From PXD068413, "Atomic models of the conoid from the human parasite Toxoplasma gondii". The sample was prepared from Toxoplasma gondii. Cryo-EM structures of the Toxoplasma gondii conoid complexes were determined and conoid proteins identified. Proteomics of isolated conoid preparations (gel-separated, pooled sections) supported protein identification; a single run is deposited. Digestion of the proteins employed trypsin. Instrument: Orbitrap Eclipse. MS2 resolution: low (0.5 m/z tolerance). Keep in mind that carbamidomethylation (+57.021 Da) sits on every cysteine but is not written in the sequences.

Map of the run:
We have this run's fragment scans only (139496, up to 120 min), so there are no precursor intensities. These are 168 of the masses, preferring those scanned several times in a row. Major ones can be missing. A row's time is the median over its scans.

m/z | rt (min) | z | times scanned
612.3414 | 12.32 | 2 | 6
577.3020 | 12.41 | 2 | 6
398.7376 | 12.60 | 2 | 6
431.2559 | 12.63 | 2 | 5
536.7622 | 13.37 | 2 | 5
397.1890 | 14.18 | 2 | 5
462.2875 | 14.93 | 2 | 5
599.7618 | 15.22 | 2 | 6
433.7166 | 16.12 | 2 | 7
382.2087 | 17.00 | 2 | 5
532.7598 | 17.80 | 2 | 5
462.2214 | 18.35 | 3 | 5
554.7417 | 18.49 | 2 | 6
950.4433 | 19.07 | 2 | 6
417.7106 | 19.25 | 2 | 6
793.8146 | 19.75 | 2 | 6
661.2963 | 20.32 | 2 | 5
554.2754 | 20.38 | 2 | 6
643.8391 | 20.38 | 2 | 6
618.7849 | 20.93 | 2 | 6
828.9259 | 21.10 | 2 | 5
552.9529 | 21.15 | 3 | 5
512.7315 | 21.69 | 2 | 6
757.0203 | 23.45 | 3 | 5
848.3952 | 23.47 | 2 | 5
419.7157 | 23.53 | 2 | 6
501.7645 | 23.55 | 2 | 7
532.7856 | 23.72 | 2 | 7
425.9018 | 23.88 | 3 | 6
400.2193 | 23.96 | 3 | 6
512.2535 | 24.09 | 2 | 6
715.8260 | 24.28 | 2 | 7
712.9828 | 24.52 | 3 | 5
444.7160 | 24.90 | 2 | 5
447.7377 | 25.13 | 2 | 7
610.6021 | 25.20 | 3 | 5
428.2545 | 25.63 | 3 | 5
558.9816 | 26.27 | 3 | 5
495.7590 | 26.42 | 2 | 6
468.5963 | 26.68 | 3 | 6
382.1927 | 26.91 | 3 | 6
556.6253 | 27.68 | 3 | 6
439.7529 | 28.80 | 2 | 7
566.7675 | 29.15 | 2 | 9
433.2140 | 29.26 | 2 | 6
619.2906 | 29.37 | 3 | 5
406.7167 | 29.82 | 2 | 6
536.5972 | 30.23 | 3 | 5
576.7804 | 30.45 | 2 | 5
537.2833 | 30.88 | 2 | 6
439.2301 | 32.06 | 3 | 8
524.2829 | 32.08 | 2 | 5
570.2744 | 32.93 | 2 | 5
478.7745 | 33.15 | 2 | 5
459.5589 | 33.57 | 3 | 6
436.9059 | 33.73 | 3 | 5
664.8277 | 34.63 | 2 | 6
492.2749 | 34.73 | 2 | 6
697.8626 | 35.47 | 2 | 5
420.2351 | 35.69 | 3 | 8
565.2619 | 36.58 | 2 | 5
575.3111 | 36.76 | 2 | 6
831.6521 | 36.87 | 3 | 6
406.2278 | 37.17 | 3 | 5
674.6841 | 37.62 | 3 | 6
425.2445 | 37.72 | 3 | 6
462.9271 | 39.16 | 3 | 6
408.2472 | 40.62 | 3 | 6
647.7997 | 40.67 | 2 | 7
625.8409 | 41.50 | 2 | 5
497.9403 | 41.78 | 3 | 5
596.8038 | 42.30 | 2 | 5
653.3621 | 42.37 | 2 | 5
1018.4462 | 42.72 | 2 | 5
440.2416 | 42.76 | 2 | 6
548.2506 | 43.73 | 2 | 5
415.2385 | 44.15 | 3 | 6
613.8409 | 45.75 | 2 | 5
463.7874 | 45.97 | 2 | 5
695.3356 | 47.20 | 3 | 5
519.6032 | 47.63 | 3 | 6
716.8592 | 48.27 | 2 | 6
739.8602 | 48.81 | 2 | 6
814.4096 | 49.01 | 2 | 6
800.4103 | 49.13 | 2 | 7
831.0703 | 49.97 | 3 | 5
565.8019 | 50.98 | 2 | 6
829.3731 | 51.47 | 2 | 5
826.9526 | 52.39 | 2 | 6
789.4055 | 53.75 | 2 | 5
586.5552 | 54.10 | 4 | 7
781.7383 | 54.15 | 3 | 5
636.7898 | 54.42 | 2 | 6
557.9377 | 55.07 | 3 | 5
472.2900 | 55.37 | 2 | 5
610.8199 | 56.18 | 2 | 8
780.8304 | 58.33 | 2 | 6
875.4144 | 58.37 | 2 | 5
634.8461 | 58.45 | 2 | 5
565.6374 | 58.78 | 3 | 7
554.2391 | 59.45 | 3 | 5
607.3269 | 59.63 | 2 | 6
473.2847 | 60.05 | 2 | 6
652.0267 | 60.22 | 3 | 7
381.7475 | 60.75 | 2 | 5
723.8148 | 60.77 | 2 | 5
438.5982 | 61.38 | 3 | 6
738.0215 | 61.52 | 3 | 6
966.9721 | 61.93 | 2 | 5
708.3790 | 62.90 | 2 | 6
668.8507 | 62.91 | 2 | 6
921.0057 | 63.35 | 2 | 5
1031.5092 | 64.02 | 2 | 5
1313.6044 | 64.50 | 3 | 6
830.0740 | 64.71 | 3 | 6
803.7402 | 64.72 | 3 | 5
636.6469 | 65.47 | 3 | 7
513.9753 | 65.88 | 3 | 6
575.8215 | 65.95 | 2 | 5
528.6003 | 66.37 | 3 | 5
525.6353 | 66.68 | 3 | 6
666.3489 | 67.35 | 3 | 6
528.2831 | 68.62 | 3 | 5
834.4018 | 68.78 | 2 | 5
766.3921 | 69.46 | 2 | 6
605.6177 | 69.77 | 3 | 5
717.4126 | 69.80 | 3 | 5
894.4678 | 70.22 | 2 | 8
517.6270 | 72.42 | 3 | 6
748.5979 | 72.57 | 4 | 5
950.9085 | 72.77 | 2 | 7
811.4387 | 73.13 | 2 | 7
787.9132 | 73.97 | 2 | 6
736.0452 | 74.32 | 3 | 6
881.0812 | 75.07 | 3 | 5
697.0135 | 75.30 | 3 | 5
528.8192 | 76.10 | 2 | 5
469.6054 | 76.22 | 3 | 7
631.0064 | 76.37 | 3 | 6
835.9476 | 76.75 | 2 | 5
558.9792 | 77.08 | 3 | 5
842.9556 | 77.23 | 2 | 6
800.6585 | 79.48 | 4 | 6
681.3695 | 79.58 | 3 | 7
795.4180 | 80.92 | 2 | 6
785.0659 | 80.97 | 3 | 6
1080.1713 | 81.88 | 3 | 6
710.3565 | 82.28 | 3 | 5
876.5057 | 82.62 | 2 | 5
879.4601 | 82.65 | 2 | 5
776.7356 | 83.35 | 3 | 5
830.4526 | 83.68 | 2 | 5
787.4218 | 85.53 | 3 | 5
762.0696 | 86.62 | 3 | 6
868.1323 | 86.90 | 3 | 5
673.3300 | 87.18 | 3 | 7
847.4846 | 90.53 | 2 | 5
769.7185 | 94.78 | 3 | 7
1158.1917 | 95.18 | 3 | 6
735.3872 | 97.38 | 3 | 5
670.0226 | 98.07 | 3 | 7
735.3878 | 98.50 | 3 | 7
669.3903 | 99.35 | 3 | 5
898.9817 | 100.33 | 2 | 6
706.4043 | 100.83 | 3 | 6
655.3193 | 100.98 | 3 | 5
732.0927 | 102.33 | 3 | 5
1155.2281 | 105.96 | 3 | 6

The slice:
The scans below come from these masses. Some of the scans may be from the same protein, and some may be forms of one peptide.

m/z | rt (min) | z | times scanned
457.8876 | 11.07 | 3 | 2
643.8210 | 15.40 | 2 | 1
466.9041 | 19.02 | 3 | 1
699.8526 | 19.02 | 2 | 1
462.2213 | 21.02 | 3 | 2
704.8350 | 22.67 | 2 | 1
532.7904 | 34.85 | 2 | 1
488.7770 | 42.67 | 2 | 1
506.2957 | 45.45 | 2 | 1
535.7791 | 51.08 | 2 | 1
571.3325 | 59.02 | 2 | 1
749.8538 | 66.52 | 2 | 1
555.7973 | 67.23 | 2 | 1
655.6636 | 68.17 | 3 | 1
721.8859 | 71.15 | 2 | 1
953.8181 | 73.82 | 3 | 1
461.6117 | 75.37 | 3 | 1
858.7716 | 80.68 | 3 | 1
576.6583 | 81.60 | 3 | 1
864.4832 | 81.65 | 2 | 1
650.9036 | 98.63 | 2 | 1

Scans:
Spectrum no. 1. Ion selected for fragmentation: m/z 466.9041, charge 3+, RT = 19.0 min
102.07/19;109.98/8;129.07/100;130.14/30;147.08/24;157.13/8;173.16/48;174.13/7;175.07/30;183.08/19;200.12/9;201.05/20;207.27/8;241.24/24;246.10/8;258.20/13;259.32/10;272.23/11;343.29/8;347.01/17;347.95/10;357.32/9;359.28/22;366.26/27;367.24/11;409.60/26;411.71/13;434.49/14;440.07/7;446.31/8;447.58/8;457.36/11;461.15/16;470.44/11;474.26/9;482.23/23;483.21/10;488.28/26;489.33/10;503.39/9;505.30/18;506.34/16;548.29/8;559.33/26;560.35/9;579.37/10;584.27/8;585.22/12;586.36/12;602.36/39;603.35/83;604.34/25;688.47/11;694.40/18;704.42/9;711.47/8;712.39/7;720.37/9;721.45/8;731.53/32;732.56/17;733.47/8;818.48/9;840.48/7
Hits:
1. QVRDPDEAELAR 99%
Protein: Uncharacterized protein (TGME49_215710, S8EVP9)
Ion assignments:
102.07/19 [none];109.98/8 [none];129.07/100 [none];130.14/30 [none];147.08/24 [none];157.13/8 [y1-H2O];173.16/48 [none];174.13/7 [none];175.07/30 [y1];183.08/19 [none];200.12/9 [a2];201.05/20 [none];207.27/8 [none];241.24/24 [none];246.10/8 [y2];258.20/13 [none];259.32/10 [none];272.23/11 [none];343.29/8 [none];347.01/17 [none];347.95/10 [none];357.32/9 [none];359.28/22 [y3];366.26/27 [b3-H2O];367.24/11 [none];409.60/26 [none];411.71/13 [none];434.49/14 [none];440.07/7 [none];446.31/8 [none];447.58/8 [none];457.36/11 [none];461.15/16 [prec-H2O 3+];470.44/11 [none];474.26/9 [none];482.23/23 [b4-NH3];483.21/10 [b4-NH3 M+1];488.28/26 [y4];489.33/10 [y4 M+1];503.39/9 [none];505.30/18 [none];506.34/16 [none];548.29/8 [none];559.33/26 [y5];560.35/9 [y5 M+1];579.37/10 [b5-NH3];584.27/8 [none];585.22/12 [none];586.36/12 [none];602.36/39 [none];603.35/83 [none];604.34/25 [none];688.47/11 [y6];694.40/18 [none];704.42/9 [none];711.47/8 [b6];712.39/7 [none];720.37/9 [none];721.45/8 [none];731.53/32 [none];732.56/17 [none];733.47/8 [none];818.48/9 [none];840.48/7 [b7]

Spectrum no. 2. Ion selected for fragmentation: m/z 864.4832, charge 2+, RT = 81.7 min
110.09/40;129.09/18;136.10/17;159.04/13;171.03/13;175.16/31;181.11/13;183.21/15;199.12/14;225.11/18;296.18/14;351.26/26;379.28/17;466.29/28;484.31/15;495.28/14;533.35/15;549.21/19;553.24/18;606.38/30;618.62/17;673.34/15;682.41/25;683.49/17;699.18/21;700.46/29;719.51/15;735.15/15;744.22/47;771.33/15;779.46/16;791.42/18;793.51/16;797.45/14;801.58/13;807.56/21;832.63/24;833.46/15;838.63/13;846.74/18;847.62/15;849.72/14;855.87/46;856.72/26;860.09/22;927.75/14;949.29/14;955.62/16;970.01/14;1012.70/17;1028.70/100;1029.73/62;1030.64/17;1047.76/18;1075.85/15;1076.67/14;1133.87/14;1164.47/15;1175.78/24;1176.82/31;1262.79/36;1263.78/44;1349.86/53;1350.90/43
Hits:
1. AVAHSSFPVLLGVFQR 99%
Protein: Uncharacterized protein (TGME49_215710, S8EVP9)
Ion assignments:
110.09/40 [immonium H];129.09/18 [none];136.10/17 [none];159.04/13 [none];171.03/13 [b2];175.16/31 [y1];181.11/13 [none];183.21/15 [none];199.12/14 [none];225.11/18 [none];296.18/14 [none];351.26/26 [a4];379.28/17 [b4];466.29/28 [b5];484.31/15 [none];495.28/14 [none];533.35/15 [none];549.21/19 [none];553.24/18 [b6];606.38/30 [y5];618.62/17 [none];673.34/15 [none];682.41/25 [b7-H2O];683.49/17 [none];699.18/21 [none];700.46/29 [b7];719.51/15 [y6];735.15/15 [none];744.22/47 [y13 2+];771.33/15 [none];779.46/16 [b8-H2O or y14 2+];791.42/18 [none];793.51/16 [none];797.45/14 [b8];801.58/13 [none];807.56/21 [none];832.63/24 [y7];833.46/15 [y7 M+1];838.63/13 [none];846.74/18 [none];847.62/15 [none];849.72/14 [none];855.87/46 [prec-H2O 2+];856.72/26 [none];860.09/22 [none];927.75/14 [none];949.29/14 [none];955.62/16 [none];970.01/14 [none];1012.70/17 [none];1028.70/100 [y9];1029.73/62 [y9 M+1];1030.64/17 [none];1047.76/18 [none];1075.85/15 [none];1076.67/14 [none];1133.87/14 [none];1164.47/15 [none];1175.78/24 [y10];1176.82/31 [none];1262.79/36 [y11];1263.78/44 [none];1349.86/53 [y12];1350.90/43 [y12 M+1]

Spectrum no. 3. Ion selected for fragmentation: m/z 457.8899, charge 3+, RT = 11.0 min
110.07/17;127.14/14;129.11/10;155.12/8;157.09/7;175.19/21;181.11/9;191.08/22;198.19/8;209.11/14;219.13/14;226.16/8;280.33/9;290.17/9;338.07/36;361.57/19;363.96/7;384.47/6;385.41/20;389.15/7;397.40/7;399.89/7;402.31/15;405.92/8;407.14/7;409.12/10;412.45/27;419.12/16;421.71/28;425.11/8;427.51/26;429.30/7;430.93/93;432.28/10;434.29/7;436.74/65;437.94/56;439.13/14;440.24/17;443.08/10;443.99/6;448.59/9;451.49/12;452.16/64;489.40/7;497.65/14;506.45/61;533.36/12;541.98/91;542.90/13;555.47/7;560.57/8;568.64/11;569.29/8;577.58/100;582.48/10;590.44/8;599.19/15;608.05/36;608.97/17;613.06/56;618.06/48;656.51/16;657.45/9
Hits:
1. M[+15.9949]AAAHAENAASRR 99%
Protein: Uncharacterized protein (TGME49_215710, S8EVP9)
Ion assignments:
110.07/17 [immonium H];127.14/14 [none];129.11/10 [none];155.12/8 [none];157.09/7 [y1-H2O];175.19/21 [y1];181.11/9 [none];191.08/22 [a2];198.19/8 [none];209.11/14 [none];219.13/14 [b2];226.16/8 [none];280.33/9 [none];290.17/9 [b3];338.07/36 [y6 2+ or y9 3+];361.57/19 [none];363.96/7 [none];384.47/6 [none];385.41/20 [none];389.15/7 [none];397.40/7 [none];399.89/7 [none];402.31/15 [y7 2+];405.92/8 [none];407.14/7 [none];409.12/10 [none];412.45/27 [none];419.12/16 [none];421.71/28 [none];425.11/8 [none];427.51/26 [none];429.30/7 [none];430.93/93 [none];432.28/10 [none];434.29/7 [none];436.74/65 [none];437.94/56 [none];439.13/14 [none];440.24/17 [none];443.08/10 [none];443.99/6 [none];448.59/9 [none];451.49/12 [none];452.16/64 [prec-H2O 3+];489.40/7 [y4];497.65/14 [none];506.45/61 [y9 2+];533.36/12 [none];541.98/91 [y10 2+];542.90/13 [none];555.47/7 [none];560.57/8 [none];568.64/11 [none];569.29/8 [b6];577.58/100 [y11 2+];582.48/10 [none];590.44/8 [none];599.19/15 [b12 2+];608.05/36 [none];608.97/17 [none];613.06/56 [y12 2+];618.06/48 [none];656.51/16 [none];657.45/9 [none]

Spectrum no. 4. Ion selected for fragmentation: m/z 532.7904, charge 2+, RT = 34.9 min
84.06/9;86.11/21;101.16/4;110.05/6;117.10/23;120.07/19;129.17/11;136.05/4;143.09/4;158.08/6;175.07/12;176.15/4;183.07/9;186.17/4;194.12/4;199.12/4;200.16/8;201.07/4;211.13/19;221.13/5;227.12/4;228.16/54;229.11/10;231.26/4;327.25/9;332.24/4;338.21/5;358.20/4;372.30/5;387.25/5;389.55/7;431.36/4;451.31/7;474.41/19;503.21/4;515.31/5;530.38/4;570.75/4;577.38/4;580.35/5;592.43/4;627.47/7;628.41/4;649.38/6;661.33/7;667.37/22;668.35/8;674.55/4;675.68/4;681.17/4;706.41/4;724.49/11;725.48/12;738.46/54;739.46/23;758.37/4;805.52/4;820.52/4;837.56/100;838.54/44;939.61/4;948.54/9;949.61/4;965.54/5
Hits:
1. VQVASELYR 99%
Protein: Uncharacterized protein (TGME49_215710, S8EVP9)
Ion assignments:
84.06/9 [none];86.11/21 [immonium L/I];101.16/4 [none];110.05/6 [none];117.10/23 [none];120.07/19 [none];129.17/11 [none];136.05/4 [immonium Y];143.09/4 [none];158.08/6 [y1-NH3];175.07/12 [y1];176.15/4 [none];183.07/9 [none];186.17/4 [none];194.12/4 [none];199.12/4 [none];200.16/8 [a2];201.07/4 [none];211.13/19 [b2-NH3];221.13/5 [none];227.12/4 [none];228.16/54 [b2];229.11/10 [none];231.26/4 [none];327.25/9 [b3];332.24/4 [none];338.21/5 [y2];358.20/4 [none];372.30/5 [none];387.25/5 [none];389.55/7 [none];431.36/4 [none];451.31/7 [y3];474.41/19 [y8-H2O 2+];503.21/4 [none];515.31/5 [none];530.38/4 [none];570.75/4 [none];577.38/4 [none];580.35/5 [y4];592.43/4 [none];627.47/7 [none];628.41/4 [none];649.38/6 [y5-H2O];661.33/7 [none];667.37/22 [y5];668.35/8 [y5 M+1];674.55/4 [none];675.68/4 [none];681.17/4 [none];706.41/4 [none];724.49/11 [none];725.48/12 [none];738.46/54 [y6];739.46/23 [y6 M+1];758.37/4 [none];805.52/4 [none];820.52/4 [y7-NH3];837.56/100 [y7];838.54/44 [y7 M+1];939.61/4 [none];948.54/9 [y8-NH3];949.61/4 [y8-NH3 M+1];965.54/5 [y8]

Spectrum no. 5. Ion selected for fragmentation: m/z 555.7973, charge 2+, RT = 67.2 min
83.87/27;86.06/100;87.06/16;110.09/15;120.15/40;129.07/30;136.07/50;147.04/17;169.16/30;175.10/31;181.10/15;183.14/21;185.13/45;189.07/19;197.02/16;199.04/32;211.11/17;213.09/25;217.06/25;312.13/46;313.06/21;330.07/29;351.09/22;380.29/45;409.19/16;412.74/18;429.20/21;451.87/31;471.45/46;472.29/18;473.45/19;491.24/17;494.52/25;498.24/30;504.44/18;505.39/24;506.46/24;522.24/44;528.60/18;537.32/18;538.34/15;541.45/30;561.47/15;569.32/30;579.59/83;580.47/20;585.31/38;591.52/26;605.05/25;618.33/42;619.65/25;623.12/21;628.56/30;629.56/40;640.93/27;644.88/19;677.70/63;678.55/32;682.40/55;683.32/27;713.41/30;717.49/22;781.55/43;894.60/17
Hits:
1. DTLVLAFGM[+15.9949]K 99%
Protein: Uncharacterized protein (TGME49_215710, S8EVP9)
Ion assignments:
83.87/27 [none];86.06/100 [immonium L/I];87.06/16 [none];110.09/15 [none];120.15/40 [immonium F];129.07/30 [y1-H2O];136.07/50 [none];147.04/17 [y1];169.16/30 [none];175.10/31 [none];181.10/15 [none];183.14/21 [none];185.13/45 [none];189.07/19 [a2];197.02/16 [none];199.04/32 [b2-H2O];211.11/17 [none];213.09/25 [none];217.06/25 [b2];312.13/46 [b3-H2O];313.06/21 [none];330.07/29 [b3];351.09/22 [y3];380.29/45 [none];409.19/16 [none];412.74/18 [none];429.20/21 [b4];451.87/31 [none];471.45/46 [none];472.29/18 [none];473.45/19 [none];491.24/17 [none];494.52/25 [none];498.24/30 [y4];504.44/18 [none];505.39/24 [none];506.46/24 [none];522.24/44 [none];528.60/18 [none];537.32/18 [none];538.34/15 [none];541.45/30 [none];561.47/15 [none];569.32/30 [y5];579.59/83 [none];580.47/20 [none];585.31/38 [none];591.52/26 [none];605.05/25 [none];618.33/42 [none];619.65/25 [none];623.12/21 [none];628.56/30 [none];629.56/40 [none];640.93/27 [none];644.88/19 [none];677.70/63 [none];678.55/32 [none];682.40/55 [y6];683.32/27 [y6 M+1];713.41/30 [none];717.49/22 [none];781.55/43 [y7];894.60/17 [y8]

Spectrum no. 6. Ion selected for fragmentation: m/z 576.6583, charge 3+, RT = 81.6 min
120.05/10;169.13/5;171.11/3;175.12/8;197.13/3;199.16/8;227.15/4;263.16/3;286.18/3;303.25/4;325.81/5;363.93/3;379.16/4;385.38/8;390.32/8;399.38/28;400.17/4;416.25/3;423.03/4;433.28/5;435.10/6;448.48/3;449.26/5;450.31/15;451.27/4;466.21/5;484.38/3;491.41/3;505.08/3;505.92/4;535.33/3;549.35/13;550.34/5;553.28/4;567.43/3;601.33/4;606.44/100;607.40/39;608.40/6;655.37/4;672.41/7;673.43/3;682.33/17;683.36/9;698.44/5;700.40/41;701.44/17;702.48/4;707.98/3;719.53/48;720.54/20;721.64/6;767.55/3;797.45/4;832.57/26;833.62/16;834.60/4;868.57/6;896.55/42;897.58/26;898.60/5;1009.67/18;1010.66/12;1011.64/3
Same neutral mass as scan 2, at another charge and at about the same time. Shared peaks include scan 2's b2, b6, b7, b8, y1, y5, y6 and y7.
Hits:
1. AVAHSSFPVLLGVFQR 99%
Protein: Uncharacterized protein (TGME49_215710, S8EVP9)
Ion assignments:
120.05/10 [immonium F];169.13/5 [none];171.11/3 [b2];175.12/8 [y1];197.13/3 [none];199.16/8 [none];227.15/4 [none];263.16/3 [none];286.18/3 [y2-NH3];303.25/4 [y2];325.81/5 [none];363.93/3 [none];379.16/4 [none];385.38/8 [none];390.32/8 [none];399.38/28 [b8 2+];400.17/4 [none];416.25/3 [none];423.03/4 [none];433.28/5 [y3-NH3];435.10/6 [none];448.48/3 [none];449.26/5 [none];450.31/15 [y3];451.27/4 [y3 M+1];466.21/5 [none];484.38/3 [none];491.41/3 [none];505.08/3 [none];505.92/4 [none];535.33/3 [b6-H2O];549.35/13 [y4];550.34/5 [y4 M+1];553.28/4 [b6];567.43/3 [none];601.33/4 [none];606.44/100 [y5];607.40/39 [y5 M+1];608.40/6 [none];655.37/4 [none];672.41/7 [a7];673.43/3 [none];682.33/17 [b7-H2O];683.36/9 [b7-H2O M+1];698.44/5 [none];700.40/41 [b7];701.44/17 [none];702.48/4 [none];707.98/3 [none];719.53/48 [y6];720.54/20 [y6 M+1];721.64/6 [none];767.55/3 [none];797.45/4 [b8];832.57/26 [y7];833.62/16 [y7 M+1];834.60/4 [none];868.57/6 [none];896.55/42 [b9];897.58/26 [b9 M+1];898.60/5 [none];1009.67/18 [b10];1010.66/12 [b10 M+1];1011.64/3 [none]

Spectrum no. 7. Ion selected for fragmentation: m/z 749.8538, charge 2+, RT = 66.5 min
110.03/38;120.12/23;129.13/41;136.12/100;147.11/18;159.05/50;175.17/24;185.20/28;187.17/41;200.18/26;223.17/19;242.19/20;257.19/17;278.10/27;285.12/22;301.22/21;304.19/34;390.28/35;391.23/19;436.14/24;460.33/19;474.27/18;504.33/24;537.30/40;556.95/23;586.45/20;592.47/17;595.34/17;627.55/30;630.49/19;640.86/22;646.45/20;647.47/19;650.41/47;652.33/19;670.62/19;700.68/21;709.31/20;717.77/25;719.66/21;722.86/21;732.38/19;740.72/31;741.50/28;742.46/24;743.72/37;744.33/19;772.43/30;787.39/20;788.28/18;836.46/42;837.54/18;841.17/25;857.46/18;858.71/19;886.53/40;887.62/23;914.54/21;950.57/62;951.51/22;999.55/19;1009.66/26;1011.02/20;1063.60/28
Hits:
1. ASYNLNWLM[+15.9949]NEK 99%
Protein: Uncharacterized protein (TGME49_215710, S8EVP9)
Ion assignments:
110.03/38 [none];120.12/23 [none];129.13/41 [y1-H2O];136.12/100 [immonium Y];147.11/18 [y1];159.05/50 [none];175.17/24 [none];185.20/28 [none];187.17/41 [none];200.18/26 [none];223.17/19 [none];242.19/20 [none];257.19/17 [none];278.10/27 [none];285.12/22 [none];301.22/21 [none];304.19/34 [b3-H2O];390.28/35 [y3];391.23/19 [none];436.14/24 [b4];460.33/19 [none];474.27/18 [none];504.33/24 [none];537.30/40 [y4];556.95/23 [none];586.45/20 [none];592.47/17 [none];595.34/17 [none];627.55/30 [none];630.49/19 [none];640.86/22 [none];646.45/20 [none];647.47/19 [none];650.41/47 [y5];652.33/19 [none];670.62/19 [none];700.68/21 [none];709.31/20 [none];717.77/25 [none];719.66/21 [none];722.86/21 [none];732.38/19 [none];740.72/31 [prec-H2O 2+];741.50/28 [none];742.46/24 [none];743.72/37 [none];744.33/19 [none];772.43/30 [none];787.39/20 [none];788.28/18 [none];836.46/42 [y6];837.54/18 [y6 M+1];841.17/25 [none];857.46/18 [none];858.71/19 [none];886.53/40 [none];887.62/23 [none];914.54/21 [none];950.57/62 [y7];951.51/22 [y7 M+1];999.55/19 [none];1009.66/26 [none];1011.02/20 [none];1063.60/28 [y8]

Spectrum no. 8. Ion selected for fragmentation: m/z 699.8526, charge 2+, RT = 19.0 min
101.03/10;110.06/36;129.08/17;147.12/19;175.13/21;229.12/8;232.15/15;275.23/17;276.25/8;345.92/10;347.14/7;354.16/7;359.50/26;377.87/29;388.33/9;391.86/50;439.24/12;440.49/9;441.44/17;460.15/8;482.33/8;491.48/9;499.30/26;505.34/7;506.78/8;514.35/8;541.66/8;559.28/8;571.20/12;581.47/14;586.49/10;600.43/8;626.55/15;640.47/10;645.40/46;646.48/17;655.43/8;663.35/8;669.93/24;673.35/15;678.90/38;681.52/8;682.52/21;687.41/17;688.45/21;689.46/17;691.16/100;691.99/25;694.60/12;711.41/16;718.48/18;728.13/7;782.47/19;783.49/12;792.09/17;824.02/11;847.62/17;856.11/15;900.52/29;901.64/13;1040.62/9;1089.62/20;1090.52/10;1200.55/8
The same neutral mass as scan 1, at another charge and at about the same time. The peaks in common include scan 1's b6, y1, y5 and y6.
Hits:
1. QVRDPDEAELAR 99%
Protein: Uncharacterized protein (TGME49_215710, S8EVP9)
Ion assignments:
101.03/10 [none];110.06/36 [none];129.08/17 [none];147.12/19 [none];175.13/21 [y1];229.12/8 [y2-NH3];232.15/15 [none];275.23/17 [none];276.25/8 [none];345.92/10 [none];347.14/7 [none];354.16/7 [none];359.50/26 [none];377.87/29 [none];388.33/9 [none];391.86/50 [none];439.24/12 [none];440.49/9 [none];441.44/17 [none];460.15/8 [none];482.33/8 [b4-NH3];491.48/9 [none];499.30/26 [b4];505.34/7 [none];506.78/8 [none];514.35/8 [none];541.66/8 [none];559.28/8 [y5];571.20/12 [none];581.47/14 [none];586.49/10 [y10 2+];600.43/8 [none];626.55/15 [none];640.47/10 [none];645.40/46 [none];646.48/17 [none];655.43/8 [none];663.35/8 [none];669.93/24 [none];673.35/15 [none];678.90/38 [none];681.52/8 [none];682.52/21 [none];687.41/17 [none];688.45/21 [y6];689.46/17 [none];691.16/100 [prec-H2O 2+];691.99/25 [none];694.60/12 [none];711.41/16 [b6];718.48/18 [none];728.13/7 [none];782.47/19 [none];783.49/12 [none];792.09/17 [none];824.02/11 [none];847.62/17 [none];856.11/15 [none];900.52/29 [y8];901.64/13 [y8 M+1];1040.62/9 [b9];1089.62/20 [none];1090.52/10 [none];1200.55/8 [none]

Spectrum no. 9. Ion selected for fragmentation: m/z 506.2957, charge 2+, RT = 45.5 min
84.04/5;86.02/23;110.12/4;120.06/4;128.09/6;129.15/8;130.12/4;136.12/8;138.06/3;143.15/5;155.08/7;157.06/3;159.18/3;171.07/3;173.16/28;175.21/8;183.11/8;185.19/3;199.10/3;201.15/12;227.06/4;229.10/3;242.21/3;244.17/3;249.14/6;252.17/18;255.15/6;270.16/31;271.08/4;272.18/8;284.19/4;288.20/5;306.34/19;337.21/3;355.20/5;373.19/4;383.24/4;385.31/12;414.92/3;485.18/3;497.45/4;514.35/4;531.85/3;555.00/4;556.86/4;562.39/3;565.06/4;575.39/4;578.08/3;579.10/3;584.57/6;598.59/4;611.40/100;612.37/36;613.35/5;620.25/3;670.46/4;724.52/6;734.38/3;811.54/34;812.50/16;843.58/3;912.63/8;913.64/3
Hits:
1. VTSIPEIPR 99%
Protein: Uncharacterized protein (TGME49_215710, S8EVP9)
Ion assignments:
84.04/5 [none];86.02/23 [immonium L/I];110.12/4 [none];120.06/4 [none];128.09/6 [none];129.15/8 [none];130.12/4 [none];136.12/8 [none];138.06/3 [none];143.15/5 [none];155.08/7 [none];157.06/3 [none];159.18/3 [none];171.07/3 [none];173.16/28 [a2];175.21/8 [y1];183.11/8 [b2-H2O];185.19/3 [none];199.10/3 [none];201.15/12 [b2];227.06/4 [none];229.10/3 [none];242.21/3 [none];244.17/3 [none];249.14/6 [none];252.17/18 [none];255.15/6 [y2-NH3];270.16/31 [b3-H2O];271.08/4 [none];272.18/8 [y2];284.19/4 [none];288.20/5 [b3];306.34/19 [y5 2+];337.21/3 [none];355.20/5 [none];373.19/4 [none];383.24/4 [b4-H2O];385.31/12 [y3];414.92/3 [none];485.18/3 [none];497.45/4 [none];514.35/4 [y4];531.85/3 [none];555.00/4 [none];556.86/4 [none];562.39/3 [none];565.06/4 [none];575.39/4 [none];578.08/3 [none];579.10/3 [none];584.57/6 [none];598.59/4 [none];611.40/100 [y5];612.37/36 [y5 M+1];613.35/5 [none];620.25/3 [none];670.46/4 [none];724.52/6 [y6];734.38/3 [none];811.54/34 [y7];812.50/16 [y7 M+1];843.58/3 [none];912.63/8 [y8];913.64/3 [y8 M+1]

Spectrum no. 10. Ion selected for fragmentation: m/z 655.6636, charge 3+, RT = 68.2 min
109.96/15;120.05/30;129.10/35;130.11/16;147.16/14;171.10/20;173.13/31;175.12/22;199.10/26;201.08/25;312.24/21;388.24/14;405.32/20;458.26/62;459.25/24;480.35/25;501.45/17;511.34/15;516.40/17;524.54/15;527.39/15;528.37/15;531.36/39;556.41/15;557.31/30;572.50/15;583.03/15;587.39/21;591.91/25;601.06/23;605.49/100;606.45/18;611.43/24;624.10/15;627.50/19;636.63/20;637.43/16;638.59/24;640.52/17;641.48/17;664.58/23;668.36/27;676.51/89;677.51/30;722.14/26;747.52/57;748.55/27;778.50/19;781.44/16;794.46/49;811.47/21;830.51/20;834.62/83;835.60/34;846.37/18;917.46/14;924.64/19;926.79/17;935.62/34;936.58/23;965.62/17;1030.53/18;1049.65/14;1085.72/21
Hits:
1. LSEKEPCDATSAAFGLLR 99%
Protein: Uncharacterized protein (TGME49_215710, S8EVP9)
Ion assignments:
109.96/15 [none];120.05/30 [immonium F];129.10/35 [none];130.11/16 [none];147.16/14 [none];171.10/20 [none];173.13/31 [a2];175.12/22 [y1];199.10/26 [none];201.08/25 [none];312.24/21 [b3-H2O];388.24/14 [none];405.32/20 [none];458.26/62 [y4 or b4];459.25/24 [none];480.35/25 [b8 2+];501.45/17 [none];511.34/15 [none];516.40/17 [none];524.54/15 [none];527.39/15 [none];528.37/15 [none];531.36/39 [none];556.41/15 [none];557.31/30 [b10-H2O 2+];572.50/15 [none];583.03/15 [none];587.39/21 [b5];591.91/25 [none];601.06/23 [b11-H2O 2+];605.49/100 [y5];606.45/18 [y5 M+1];611.43/24 [none];624.10/15 [none];627.50/19 [none];636.63/20 [none];637.43/16 [none];638.59/24 [none];640.52/17 [none];641.48/17 [y12 2+];664.58/23 [none];668.36/27 [none];676.51/89 [y6];677.51/30 [y6 M+1];722.14/26 [none];747.52/57 [y7];748.55/27 [y7 M+1];778.50/19 [none];781.44/16 [none];794.46/49 [none];811.47/21 [none];830.51/20 [b16-H2O 2+];834.62/83 [y8];835.60/34 [y8 M+1];846.37/18 [none];917.46/14 [none];924.64/19 [none];926.79/17 [y17 2+];935.62/34 [y9];936.58/23 [y9 M+1];965.62/17 [none];1030.53/18 [b9];1049.65/14 [none];1085.72/21 [none]

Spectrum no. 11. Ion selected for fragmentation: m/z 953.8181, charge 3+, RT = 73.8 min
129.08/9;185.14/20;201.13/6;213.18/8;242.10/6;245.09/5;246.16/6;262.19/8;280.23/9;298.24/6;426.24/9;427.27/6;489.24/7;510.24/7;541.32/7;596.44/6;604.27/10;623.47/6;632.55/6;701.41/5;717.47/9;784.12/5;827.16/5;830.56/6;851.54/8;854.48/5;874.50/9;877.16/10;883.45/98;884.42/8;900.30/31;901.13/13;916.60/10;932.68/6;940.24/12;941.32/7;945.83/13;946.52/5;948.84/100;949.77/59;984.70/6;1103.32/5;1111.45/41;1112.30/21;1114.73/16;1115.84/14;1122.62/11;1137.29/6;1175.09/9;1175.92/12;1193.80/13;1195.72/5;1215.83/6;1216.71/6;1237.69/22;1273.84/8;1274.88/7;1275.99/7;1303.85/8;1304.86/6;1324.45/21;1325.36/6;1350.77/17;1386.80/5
Hits:
1. SAVSSSLSSSAPPPFAIGTGLAPTDEKER 90%
Protein: Uncharacterized protein (TGME49_215710, S8EVP9)
Ion assignments:
129.08/9 [none];185.14/20 [none];201.13/6 [none];213.18/8 [none];242.10/6 [none];245.09/5 [none];246.16/6 [none];262.19/8 [none];280.23/9 [none];298.24/6 [none];426.24/9 [none];427.27/6 [none];489.24/7 [none];510.24/7 [none];541.32/7 [none];596.44/6 [none];604.27/10 [a7];623.47/6 [none];632.55/6 [none];701.41/5 [b8-H2O];717.47/9 [none];784.12/5 [none];827.16/5 [none];830.56/6 [none];851.54/8 [y16 2+];854.48/5 [none];874.50/9 [y7];877.16/10 [none];883.45/98 [none];884.42/8 [none];900.30/31 [y17 2+];901.13/13 [none];916.60/10 [none];932.68/6 [none];940.24/12 [none];941.32/7 [none];945.83/13 [none];946.52/5 [b11-H2O];948.84/100 [y18 2+];949.77/59 [none];984.70/6 [none];1103.32/5 [none];1111.45/41 [none];1112.30/21 [none];1114.73/16 [y22 2+];1115.84/14 [none];1122.62/11 [none];1137.29/6 [none];1175.09/9 [none];1175.92/12 [none];1193.80/13 [none];1195.72/5 [none];1215.83/6 [none];1216.71/6 [y11];1237.69/22 [b14-H2O];1273.84/8 [none];1274.88/7 [none];1275.99/7 [none];1303.85/8 [none];1304.86/6 [none];1324.45/21 [none];1325.36/6 [none];1350.77/17 [none];1386.80/5 [none]

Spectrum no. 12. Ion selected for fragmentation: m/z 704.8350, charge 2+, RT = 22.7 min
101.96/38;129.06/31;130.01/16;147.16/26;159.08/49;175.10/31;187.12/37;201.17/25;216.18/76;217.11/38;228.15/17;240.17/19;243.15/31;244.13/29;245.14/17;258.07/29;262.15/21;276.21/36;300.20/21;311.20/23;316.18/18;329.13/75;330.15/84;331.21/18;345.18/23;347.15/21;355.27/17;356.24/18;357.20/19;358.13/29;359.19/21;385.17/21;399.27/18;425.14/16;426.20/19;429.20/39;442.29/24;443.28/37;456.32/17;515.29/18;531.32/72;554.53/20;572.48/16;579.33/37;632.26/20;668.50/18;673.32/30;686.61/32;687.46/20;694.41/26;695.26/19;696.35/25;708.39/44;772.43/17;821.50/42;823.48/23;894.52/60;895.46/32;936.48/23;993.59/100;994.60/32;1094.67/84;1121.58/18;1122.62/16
Hits:
1. ASEGAVAEYPTGEK 99%
Protein: Uncharacterized protein (TGME49_215710, S8EVP9)
Ion assignments:
101.96/38 [none];129.06/31 [y1-H2O];130.01/16 [none];147.16/26 [y1];159.08/49 [b2];175.10/31 [none];187.12/37 [none];201.17/25 [none];216.18/76 [none];217.11/38 [none];228.15/17 [none];240.17/19 [none];243.15/31 [none];244.13/29 [none];245.14/17 [none];258.07/29 [none];262.15/21 [none];276.21/36 [y2];300.20/21 [none];311.20/23 [none];316.18/18 [y3-NH3];329.13/75 [none];330.15/84 [none];331.21/18 [none];345.18/23 [b4];347.15/21 [none];355.27/17 [none];356.24/18 [none];357.20/19 [none];358.13/29 [none];359.19/21 [none];385.17/21 [none];399.27/18 [none];425.14/16 [none];426.20/19 [none];429.20/39 [none];442.29/24 [none];443.28/37 [none];456.32/17 [none];515.29/18 [b6];531.32/72 [y5];554.53/20 [none];572.48/16 [none];579.33/37 [none];632.26/20 [none];668.50/18 [none];673.32/30 [none];686.61/32 [none];687.46/20 [none];694.41/26 [y6];695.26/19 [none];696.35/25 [none];708.39/44 [none];772.43/17 [none];821.50/42 [none];823.48/23 [y7];894.52/60 [y8];895.46/32 [y8 M+1];936.48/23 [none];993.59/100 [y9];994.60/32 [y9 M+1];1094.67/84 [none];1121.58/18 [y11];1122.62/16 [none]

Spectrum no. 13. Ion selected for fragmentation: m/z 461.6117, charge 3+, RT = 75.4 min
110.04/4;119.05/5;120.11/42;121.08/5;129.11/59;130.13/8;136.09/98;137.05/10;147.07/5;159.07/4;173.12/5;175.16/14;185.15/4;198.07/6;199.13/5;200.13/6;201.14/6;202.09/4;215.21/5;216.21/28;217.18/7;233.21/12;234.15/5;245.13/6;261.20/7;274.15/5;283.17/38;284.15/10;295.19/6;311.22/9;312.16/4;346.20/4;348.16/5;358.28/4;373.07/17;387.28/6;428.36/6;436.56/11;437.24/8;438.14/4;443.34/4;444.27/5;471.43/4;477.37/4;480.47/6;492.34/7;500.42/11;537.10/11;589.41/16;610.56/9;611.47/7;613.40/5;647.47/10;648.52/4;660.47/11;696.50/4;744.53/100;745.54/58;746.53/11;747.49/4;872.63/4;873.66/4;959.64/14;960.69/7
Hits:
1. YFLSKPFLLVR 99%
Protein: Uncharacterized protein (TGME49_215710, S8EVP9)
Ion assignments:
110.04/4 [none];119.05/5 [none];120.11/42 [immonium F];121.08/5 [none];129.11/59 [none];130.13/8 [none];136.09/98 [immonium Y];137.05/10 [none];147.07/5 [none];159.07/4 [none];173.12/5 [none];175.16/14 [y1];185.15/4 [none];198.07/6 [none];199.13/5 [none];200.13/6 [none];201.14/6 [none];202.09/4 [none];215.21/5 [none];216.21/28 [none];217.18/7 [none];233.21/12 [none];234.15/5 [none];245.13/6 [none];261.20/7 [none];274.15/5 [y2];283.17/38 [a2];284.15/10 [none];295.19/6 [none];311.22/9 [b2];312.16/4 [none];346.20/4 [none];348.16/5 [none];358.28/4 [none];373.07/17 [y6 2+];387.28/6 [y3];428.36/6 [none];436.56/11 [none];437.24/8 [y7 2+];438.14/4 [none];443.34/4 [none];444.27/5 [none];471.43/4 [none];477.37/4 [none];480.47/6 [y8 2+];492.34/7 [none];500.42/11 [y4];537.10/11 [y9 2+];589.41/16 [none];610.56/9 [y10 2+];611.47/7 [none];613.40/5 [none];647.47/10 [y5];648.52/4 [y5 M+1];660.47/11 [none];696.50/4 [none];744.53/100 [y6];745.54/58 [y6 M+1];746.53/11 [none];747.49/4 [none];872.63/4 [y7];873.66/4 [none];959.64/14 [y8];960.69/7 [y8 M+1]

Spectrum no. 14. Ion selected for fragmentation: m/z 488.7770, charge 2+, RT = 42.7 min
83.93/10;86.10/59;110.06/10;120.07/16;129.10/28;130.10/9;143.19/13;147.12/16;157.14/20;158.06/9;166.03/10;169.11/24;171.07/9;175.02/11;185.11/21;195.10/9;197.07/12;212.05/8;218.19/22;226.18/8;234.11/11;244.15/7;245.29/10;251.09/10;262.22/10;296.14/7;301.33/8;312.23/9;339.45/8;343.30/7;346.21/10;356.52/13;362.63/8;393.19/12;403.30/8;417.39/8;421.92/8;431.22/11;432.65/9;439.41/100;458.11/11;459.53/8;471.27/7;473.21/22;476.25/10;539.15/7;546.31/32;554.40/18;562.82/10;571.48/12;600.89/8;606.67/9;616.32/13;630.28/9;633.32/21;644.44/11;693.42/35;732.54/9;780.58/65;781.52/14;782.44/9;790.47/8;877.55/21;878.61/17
Hits:
1. VPSFSLQAK 99%
Protein: Uncharacterized protein (TGME49_215710, S8EVP9)
Ion assignments:
83.93/10 [none];86.10/59 [immonium L/I];110.06/10 [none];120.07/16 [immonium F];129.10/28 [y1-H2O];130.10/9 [none];143.19/13 [none];147.12/16 [y1];157.14/20 [none];158.06/9 [none];166.03/10 [none];169.11/24 [a2];171.07/9 [none];175.02/11 [none];185.11/21 [none];195.10/9 [none];197.07/12 [b2];212.05/8 [none];218.19/22 [y2];226.18/8 [none];234.11/11 [none];244.15/7 [none];245.29/10 [none];251.09/10 [none];262.22/10 [none];296.14/7 [none];301.33/8 [none];312.23/9 [none];339.45/8 [none];343.30/7 [none];346.21/10 [y3];356.52/13 [none];362.63/8 [none];393.19/12 [none];403.30/8 [a4];417.39/8 [none];421.92/8 [none];431.22/11 [b4];432.65/9 [none];439.41/100 [y8 2+];458.11/11 [none];459.53/8 [none];471.27/7 [none];473.21/22 [none];476.25/10 [none];539.15/7 [none];546.31/32 [y5];554.40/18 [none];562.82/10 [none];571.48/12 [none];600.89/8 [none];606.67/9 [none];616.32/13 [none];630.28/9 [none];633.32/21 [none];644.44/11 [none];693.42/35 [y6];732.54/9 [none];780.58/65 [y7];781.52/14 [y7 M+1];782.44/9 [none];790.47/8 [none];877.55/21 [y8];878.61/17 [none]

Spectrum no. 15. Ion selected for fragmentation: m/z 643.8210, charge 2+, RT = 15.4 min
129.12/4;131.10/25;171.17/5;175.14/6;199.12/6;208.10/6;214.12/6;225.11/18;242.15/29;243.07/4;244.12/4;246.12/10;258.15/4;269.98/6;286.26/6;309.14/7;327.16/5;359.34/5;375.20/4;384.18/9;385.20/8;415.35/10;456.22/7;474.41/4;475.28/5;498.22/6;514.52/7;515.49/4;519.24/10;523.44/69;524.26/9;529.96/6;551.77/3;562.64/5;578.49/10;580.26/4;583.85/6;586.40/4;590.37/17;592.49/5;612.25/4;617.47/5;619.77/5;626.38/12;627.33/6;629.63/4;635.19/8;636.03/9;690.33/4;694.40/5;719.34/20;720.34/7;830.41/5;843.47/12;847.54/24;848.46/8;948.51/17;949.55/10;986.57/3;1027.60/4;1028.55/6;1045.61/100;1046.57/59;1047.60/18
Hits:
1. LQPTQEASGEAR 99%
Protein: Uncharacterized protein (TGME49_215710, S8EVP9)
Ion assignments:
129.12/4 [none];131.10/25 [none];171.17/5 [none];175.14/6 [y1];199.12/6 [none];208.10/6 [none];214.12/6 [a2];225.11/18 [b2-NH3];242.15/29 [b2];243.07/4 [none];244.12/4 [none];246.12/10 [y2];258.15/4 [none];269.98/6 [none];286.26/6 [none];309.14/7 [none];327.16/5 [none];359.34/5 [none];375.20/4 [y3];384.18/9 [none];385.20/8 [none];415.35/10 [y8-H2O 2+ or y4-NH3];456.22/7 [none];474.41/4 [none];475.28/5 [none];498.22/6 [none];514.52/7 [none];515.49/4 [none];519.24/10 [y5];523.44/69 [y10 2+];524.26/9 [none];529.96/6 [none];551.77/3 [none];562.64/5 [none];578.49/10 [y11-H2O 2+];580.26/4 [none];583.85/6 [none];586.40/4 [none];590.37/17 [y6];592.49/5 [none];612.25/4 [none];617.47/5 [none];619.77/5 [none];626.38/12 [none];627.33/6 [none];629.63/4 [none];635.19/8 [none];636.03/9 [none];690.33/4 [none];694.40/5 [none];719.34/20 [y7];720.34/7 [y7 M+1];830.41/5 [y8-NH3];843.47/12 [none];847.54/24 [y8];848.46/8 [y8 M+1];948.51/17 [y9];949.55/10 [y9 M+1];986.57/3 [none];1027.60/4 [y10-H2O];1028.55/6 [y10-NH3];1045.61/100 [y10];1046.57/59 [y10 M+1];1047.60/18 [none]

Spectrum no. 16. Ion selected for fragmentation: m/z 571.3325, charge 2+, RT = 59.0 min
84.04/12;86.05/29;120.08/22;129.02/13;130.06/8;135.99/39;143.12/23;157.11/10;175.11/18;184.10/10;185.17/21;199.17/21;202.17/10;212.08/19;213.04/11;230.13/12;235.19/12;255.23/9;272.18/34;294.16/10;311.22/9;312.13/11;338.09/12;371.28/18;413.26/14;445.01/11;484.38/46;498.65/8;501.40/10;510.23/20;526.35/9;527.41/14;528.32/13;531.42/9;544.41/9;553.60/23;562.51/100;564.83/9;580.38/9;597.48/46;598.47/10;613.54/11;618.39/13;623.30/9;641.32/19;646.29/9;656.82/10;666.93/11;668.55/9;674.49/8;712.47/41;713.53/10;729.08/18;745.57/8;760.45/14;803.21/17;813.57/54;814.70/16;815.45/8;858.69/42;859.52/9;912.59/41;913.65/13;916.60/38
Hits:
1. QTVTDILVPR 99%
Protein: Uncharacterized protein (TGME49_215710, S8EVP9)
Ion assignments:
84.04/12 [none];86.05/29 [immonium L/I];120.08/22 [none];129.02/13 [none];130.06/8 [none];135.99/39 [none];143.12/23 [none];157.11/10 [y1-H2O];175.11/18 [y1];184.10/10 [none];185.17/21 [none];199.17/21 [none];202.17/10 [a2];212.08/19 [b2-H2O];213.04/11 [none];230.13/12 [b2];235.19/12 [none];255.23/9 [y2-NH3];272.18/34 [y2];294.16/10 [none];311.22/9 [b3-H2O];312.13/11 [b3-NH3];338.09/12 [none];371.28/18 [y3];413.26/14 [b4-NH3];445.01/11 [none];484.38/46 [y4];498.65/8 [none];501.40/10 [none];510.23/20 [none];526.35/9 [none];527.41/14 [none];528.32/13 [none];531.42/9 [none];544.41/9 [none];553.60/23 [none];562.51/100 [prec-H2O 2+];564.83/9 [none];580.38/9 [y5-NH3];597.48/46 [y5];598.47/10 [y5 M+1];613.54/11 [none];618.39/13 [none];623.30/9 [none];641.32/19 [b6-NH3];646.29/9 [none];656.82/10 [none];666.93/11 [none];668.55/9 [none];674.49/8 [none];712.47/41 [y6];713.53/10 [y6 M+1];729.08/18 [none];745.57/8 [none];760.45/14 [none];803.21/17 [none];813.57/54 [y7];814.70/16 [y7 M+1];815.45/8 [none];858.69/42 [none];859.52/9 [none];912.59/41 [y8];913.65/13 [y8 M+1];916.60/38 [none]

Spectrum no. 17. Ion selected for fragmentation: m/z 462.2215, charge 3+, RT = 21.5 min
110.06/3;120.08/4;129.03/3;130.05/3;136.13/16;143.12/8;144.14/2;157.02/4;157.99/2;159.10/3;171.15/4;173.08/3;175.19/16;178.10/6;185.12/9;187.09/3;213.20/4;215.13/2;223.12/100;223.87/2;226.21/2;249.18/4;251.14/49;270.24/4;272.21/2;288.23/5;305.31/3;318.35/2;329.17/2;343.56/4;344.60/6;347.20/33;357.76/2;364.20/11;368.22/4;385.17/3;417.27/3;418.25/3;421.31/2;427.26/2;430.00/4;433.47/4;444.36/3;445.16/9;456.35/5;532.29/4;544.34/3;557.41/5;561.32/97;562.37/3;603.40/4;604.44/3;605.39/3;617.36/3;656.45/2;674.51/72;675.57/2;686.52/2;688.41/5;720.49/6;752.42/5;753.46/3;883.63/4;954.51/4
Hits: not identified

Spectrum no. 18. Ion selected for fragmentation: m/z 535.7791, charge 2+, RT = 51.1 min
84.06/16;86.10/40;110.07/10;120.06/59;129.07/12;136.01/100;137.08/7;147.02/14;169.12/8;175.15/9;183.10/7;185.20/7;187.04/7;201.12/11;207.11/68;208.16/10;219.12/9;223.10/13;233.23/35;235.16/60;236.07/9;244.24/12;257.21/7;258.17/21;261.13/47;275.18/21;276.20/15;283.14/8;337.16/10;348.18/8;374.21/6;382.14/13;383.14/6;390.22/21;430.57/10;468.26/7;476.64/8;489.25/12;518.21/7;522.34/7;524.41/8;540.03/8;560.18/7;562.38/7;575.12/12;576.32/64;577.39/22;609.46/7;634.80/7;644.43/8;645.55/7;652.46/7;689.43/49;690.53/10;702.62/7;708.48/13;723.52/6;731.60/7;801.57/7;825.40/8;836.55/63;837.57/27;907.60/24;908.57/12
Hits:
1. YAFLSVDQK 99%
Protein: Uncharacterized protein (TGME49_215710, S8EVP9)
Ion assignments:
84.06/16 [none];86.10/40 [immonium L/I];110.07/10 [none];120.06/59 [immonium F];129.07/12 [none];136.01/100 [none];137.08/7 [none];147.02/14 [y1];169.12/8 [none];175.15/9 [none];183.10/7 [none];185.20/7 [none];187.04/7 [none];201.12/11 [none];207.11/68 [a2];208.16/10 [none];219.12/9 [none];223.10/13 [none];233.23/35 [none];235.16/60 [b2];236.07/9 [none];244.24/12 [none];257.21/7 [y2-H2O];258.17/21 [y2-NH3];261.13/47 [none];275.18/21 [y2];276.20/15 [none];283.14/8 [none];337.16/10 [none];348.18/8 [none];374.21/6 [none];382.14/13 [b3];383.14/6 [none];390.22/21 [y3];430.57/10 [none];468.26/7 [none];476.64/8 [none];489.25/12 [y4];518.21/7 [none];522.34/7 [none];524.41/8 [none];540.03/8 [none];560.18/7 [none];562.38/7 [none];575.12/12 [none];576.32/64 [y5];577.39/22 [y5 M+1];609.46/7 [none];634.80/7 [none];644.43/8 [none];645.55/7 [none];652.46/7 [none];689.43/49 [y6];690.53/10 [y6 M+1];702.62/7 [none];708.48/13 [none];723.52/6 [none];731.60/7 [none];801.57/7 [none];825.40/8 [none];836.55/63 [y7];837.57/27 [y7 M+1];907.60/24 [y8];908.57/12 [y8 M+1]

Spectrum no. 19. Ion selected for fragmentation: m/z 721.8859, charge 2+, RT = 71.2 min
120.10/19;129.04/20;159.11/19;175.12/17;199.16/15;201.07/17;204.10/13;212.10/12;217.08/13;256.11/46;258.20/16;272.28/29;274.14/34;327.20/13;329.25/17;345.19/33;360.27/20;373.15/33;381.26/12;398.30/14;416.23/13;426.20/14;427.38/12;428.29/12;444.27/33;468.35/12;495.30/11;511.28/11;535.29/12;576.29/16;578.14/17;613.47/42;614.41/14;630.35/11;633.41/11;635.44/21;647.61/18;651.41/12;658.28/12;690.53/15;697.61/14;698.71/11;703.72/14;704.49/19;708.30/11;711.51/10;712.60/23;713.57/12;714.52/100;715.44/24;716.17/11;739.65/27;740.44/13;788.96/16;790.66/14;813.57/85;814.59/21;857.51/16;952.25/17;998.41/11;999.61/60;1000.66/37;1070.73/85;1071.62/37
Hits:
1. DTGVAWVTGPVGVGK 99%
Protein: Uncharacterized protein (TGME49_215710, S8EVP9)
Ion assignments:
120.10/19 [none];129.04/20 [none];159.11/19 [immonium W];175.12/17 [none];199.16/15 [b2-H2O];201.07/17 [none];204.10/13 [y2];212.10/12 [none];217.08/13 [b2];256.11/46 [b3-H2O];258.20/16 [none];272.28/29 [none];274.14/34 [b3];327.20/13 [none];329.25/17 [none];345.19/33 [a4];360.27/20 [y4];373.15/33 [b4];381.26/12 [none];398.30/14 [none];416.23/13 [a5];426.20/14 [b5-H2O];427.38/12 [none];428.29/12 [none];444.27/33 [b5];468.35/12 [none];495.30/11 [none];511.28/11 [none];535.29/12 [none];576.29/16 [none];578.14/17 [none];613.47/42 [y7];614.41/14 [y7 M+1];630.35/11 [b6];633.41/11 [none];635.44/21 [none];647.61/18 [none];651.41/12 [none];658.28/12 [none];690.53/15 [none];697.61/14 [none];698.71/11 [none];703.72/14 [none];704.49/19 [none];708.30/11 [none];711.51/10 [none];712.60/23 [none];713.57/12 [none];714.52/100 [y8];715.44/24 [y8 M+1];716.17/11 [none];739.65/27 [none];740.44/13 [none];788.96/16 [none];790.66/14 [none];813.57/85 [y9];814.59/21 [y9 M+1];857.51/16 [none];952.25/17 [none];998.41/11 [none];999.61/60 [y10];1000.66/37 [y10 M+1];1070.73/85 [y11];1071.62/37 [y11 M+1]

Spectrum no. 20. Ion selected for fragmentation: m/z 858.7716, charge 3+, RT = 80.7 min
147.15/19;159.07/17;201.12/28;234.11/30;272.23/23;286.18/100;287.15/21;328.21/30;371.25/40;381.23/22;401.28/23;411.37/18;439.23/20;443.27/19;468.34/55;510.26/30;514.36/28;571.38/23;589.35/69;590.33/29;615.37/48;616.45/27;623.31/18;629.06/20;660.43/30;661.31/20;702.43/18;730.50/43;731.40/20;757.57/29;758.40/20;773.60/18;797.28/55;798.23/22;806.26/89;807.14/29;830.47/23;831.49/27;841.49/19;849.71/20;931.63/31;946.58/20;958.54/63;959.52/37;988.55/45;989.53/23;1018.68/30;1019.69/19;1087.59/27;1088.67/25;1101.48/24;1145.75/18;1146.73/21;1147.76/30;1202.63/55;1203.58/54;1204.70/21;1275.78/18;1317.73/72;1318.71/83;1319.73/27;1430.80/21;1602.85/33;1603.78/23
Against scan 11, the neutral mass is about 285.14 Da lighter. Shifted by that mass, divided by the ion's charge: that scan's y7 to 589.35 (y5 here), y11 to 931.63 (y9 here), y17 2+ to 757.57 (y15 2+ here).
Hits:
1. SAVSSSLSSSAPPPFAIGTGLAPTDEK 99%
Protein: Uncharacterized protein (TGME49_215710, S8EVP9)
Ion assignments:
147.15/19 [y1];159.07/17 [b2];201.12/28 [none];234.11/30 [none];272.23/23 [none];286.18/100 [none];287.15/21 [none];328.21/30 [none];371.25/40 [none];381.23/22 [none];401.28/23 [none];411.37/18 [none];439.23/20 [none];443.27/19 [none];468.34/55 [none];510.26/30 [none];514.36/28 [none];571.38/23 [none];589.35/69 [y5];590.33/29 [y5 M+1];615.37/48 [none];616.45/27 [none];623.31/18 [none];629.06/20 [none];660.43/30 [y6 or y13 2+];661.31/20 [none];702.43/18 [none];730.50/43 [none];731.40/20 [none];757.57/29 [y15 2+];758.40/20 [none];773.60/18 [y7];797.28/55 [none];798.23/22 [none];806.26/89 [y16 2+ or b9];807.14/29 [none];830.47/23 [y8];831.49/27 [none];841.49/19 [y17 2+];849.71/20 [none];931.63/31 [y9];946.58/20 [b11-H2O];958.54/63 [none];959.52/37 [none];988.55/45 [y10];989.53/23 [y10 M+1];1018.68/30 [none];1019.69/19 [none];1087.59/27 [none];1088.67/25 [none];1101.48/24 [y11];1145.75/18 [none];1146.73/21 [none];1147.76/30 [none];1202.63/55 [none];1203.58/54 [none];1204.70/21 [none];1275.78/18 [none];1317.73/72 [none];1318.71/83 [none];1319.73/27 [none];1430.80/21 [none];1602.85/33 [none];1603.78/23 [none]

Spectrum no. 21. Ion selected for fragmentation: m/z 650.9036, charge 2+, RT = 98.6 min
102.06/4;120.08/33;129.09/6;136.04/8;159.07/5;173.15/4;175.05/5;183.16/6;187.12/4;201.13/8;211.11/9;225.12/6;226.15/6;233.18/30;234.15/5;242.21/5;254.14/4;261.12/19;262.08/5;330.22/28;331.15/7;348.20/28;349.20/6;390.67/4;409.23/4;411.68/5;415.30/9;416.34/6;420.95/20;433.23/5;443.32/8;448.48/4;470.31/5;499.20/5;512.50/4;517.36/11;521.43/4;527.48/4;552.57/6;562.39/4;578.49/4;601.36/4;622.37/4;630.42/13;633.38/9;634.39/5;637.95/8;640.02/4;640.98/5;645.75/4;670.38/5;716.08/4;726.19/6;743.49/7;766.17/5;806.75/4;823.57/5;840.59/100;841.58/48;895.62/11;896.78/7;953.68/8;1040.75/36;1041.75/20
Hits:
1. FLSLPLLTQLR 99%
Protein: Uncharacterized protein (TGME49_215710, S8EVP9)
Ion assignments:
102.06/4 [none];120.08/33 [none];129.09/6 [none];136.04/8 [none];159.07/5 [none];173.15/4 [none];175.05/5 [y1];183.16/6 [none];187.12/4 [none];201.13/8 [none];211.11/9 [none];225.12/6 [none];226.15/6 [none];233.18/30 [a2];234.15/5 [none];242.21/5 [none];254.14/4 [none];261.12/19 [b2];262.08/5 [none];330.22/28 [b3-H2O];331.15/7 [none];348.20/28 [b3];349.20/6 [none];390.67/4 [none];409.23/4 [none];411.68/5 [none];415.30/9 [none];416.34/6 [y3];420.95/20 [y7 2+];433.23/5 [a4];443.32/8 [b4-H2O];448.48/4 [none];470.31/5 [none];499.20/5 [none];512.50/4 [none];517.36/11 [y4];521.43/4 [none];527.48/4 [none];552.57/6 [none];562.39/4 [none];578.49/4 [none];601.36/4 [none];622.37/4 [none];630.42/13 [y5];633.38/9 [none];634.39/5 [none];637.95/8 [none];640.02/4 [none];640.98/5 [none];645.75/4 [none];670.38/5 [none];716.08/4 [none];726.19/6 [none];743.49/7 [y6];766.17/5 [none];806.75/4 [none];823.57/5 [y7-NH3];840.59/100 [y7];841.58/48 [y7 M+1];895.62/11 [none];896.78/7 [none];953.68/8 [y8];1040.75/36 [y9];1041.75/20 [y9 M+1]

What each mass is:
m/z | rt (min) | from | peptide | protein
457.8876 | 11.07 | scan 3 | M[+15.9949]AAAHAENAASRR | Uncharacterized protein (S8EVP9)
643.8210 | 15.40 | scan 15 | LQPTQEASGEAR | Uncharacterized protein (S8EVP9)
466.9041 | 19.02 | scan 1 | QVRDPDEAELAR | Uncharacterized protein (S8EVP9)
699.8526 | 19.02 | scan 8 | QVRDPDEAELAR | Uncharacterized protein (S8EVP9)
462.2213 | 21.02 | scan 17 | unlabelled | -
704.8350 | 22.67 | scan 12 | ASEGAVAEYPTGEK | Uncharacterized protein (S8EVP9)
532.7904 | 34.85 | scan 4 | VQVASELYR | Uncharacterized protein (S8EVP9)
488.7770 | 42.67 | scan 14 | VPSFSLQAK | Uncharacterized protein (S8EVP9)
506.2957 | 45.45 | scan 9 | VTSIPEIPR | Uncharacterized protein (S8EVP9)
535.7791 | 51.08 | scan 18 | YAFLSVDQK | Uncharacterized protein (S8EVP9)
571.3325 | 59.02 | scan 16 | QTVTDILVPR | Uncharacterized protein (S8EVP9)
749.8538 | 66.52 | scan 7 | ASYNLNWLM[+15.9949]NEK | Uncharacterized protein (S8EVP9)
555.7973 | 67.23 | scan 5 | DTLVLAFGM[+15.9949]K | Uncharacterized protein (S8EVP9)
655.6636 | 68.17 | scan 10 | LSEKEPCDATSAAFGLLR | Uncharacterized protein (S8EVP9)
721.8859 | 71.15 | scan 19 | DTGVAWVTGPVGVGK | Uncharacterized protein (S8EVP9)
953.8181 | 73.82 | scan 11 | SAVSSSLSSSAPPPFAIGTGLAPTDEKER | Uncharacterized protein (S8EVP9)
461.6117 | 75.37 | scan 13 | YFLSKPFLLVR | Uncharacterized protein (S8EVP9)
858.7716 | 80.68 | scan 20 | SAVSSSLSSSAPPPFAIGTGLAPTDEK | Uncharacterized protein (S8EVP9)
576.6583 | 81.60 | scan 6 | AVAHSSFPVLLGVFQR | Uncharacterized protein (S8EVP9)
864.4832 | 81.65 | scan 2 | AVAHSSFPVLLGVFQR | Uncharacterized protein (S8EVP9)
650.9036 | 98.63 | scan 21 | FLSLPLLTQLR | Uncharacterized protein (S8EVP9)

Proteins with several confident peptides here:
- Scans 1, 2, 3, 4, 5, 6, 7, 8, 9, 10, 11, 12, 13, 14, 15, 16, 18, 19, 20 and 21: 18 peptides of Uncharacterized protein (TGME49_215710, S8EVP9). These scans cover residues 131-142, 189-203, 223-248, 313-341, 374-427, 579-597, 639-650, 692-702, 721-731, 759-767 and 778-798 of its 810 residues.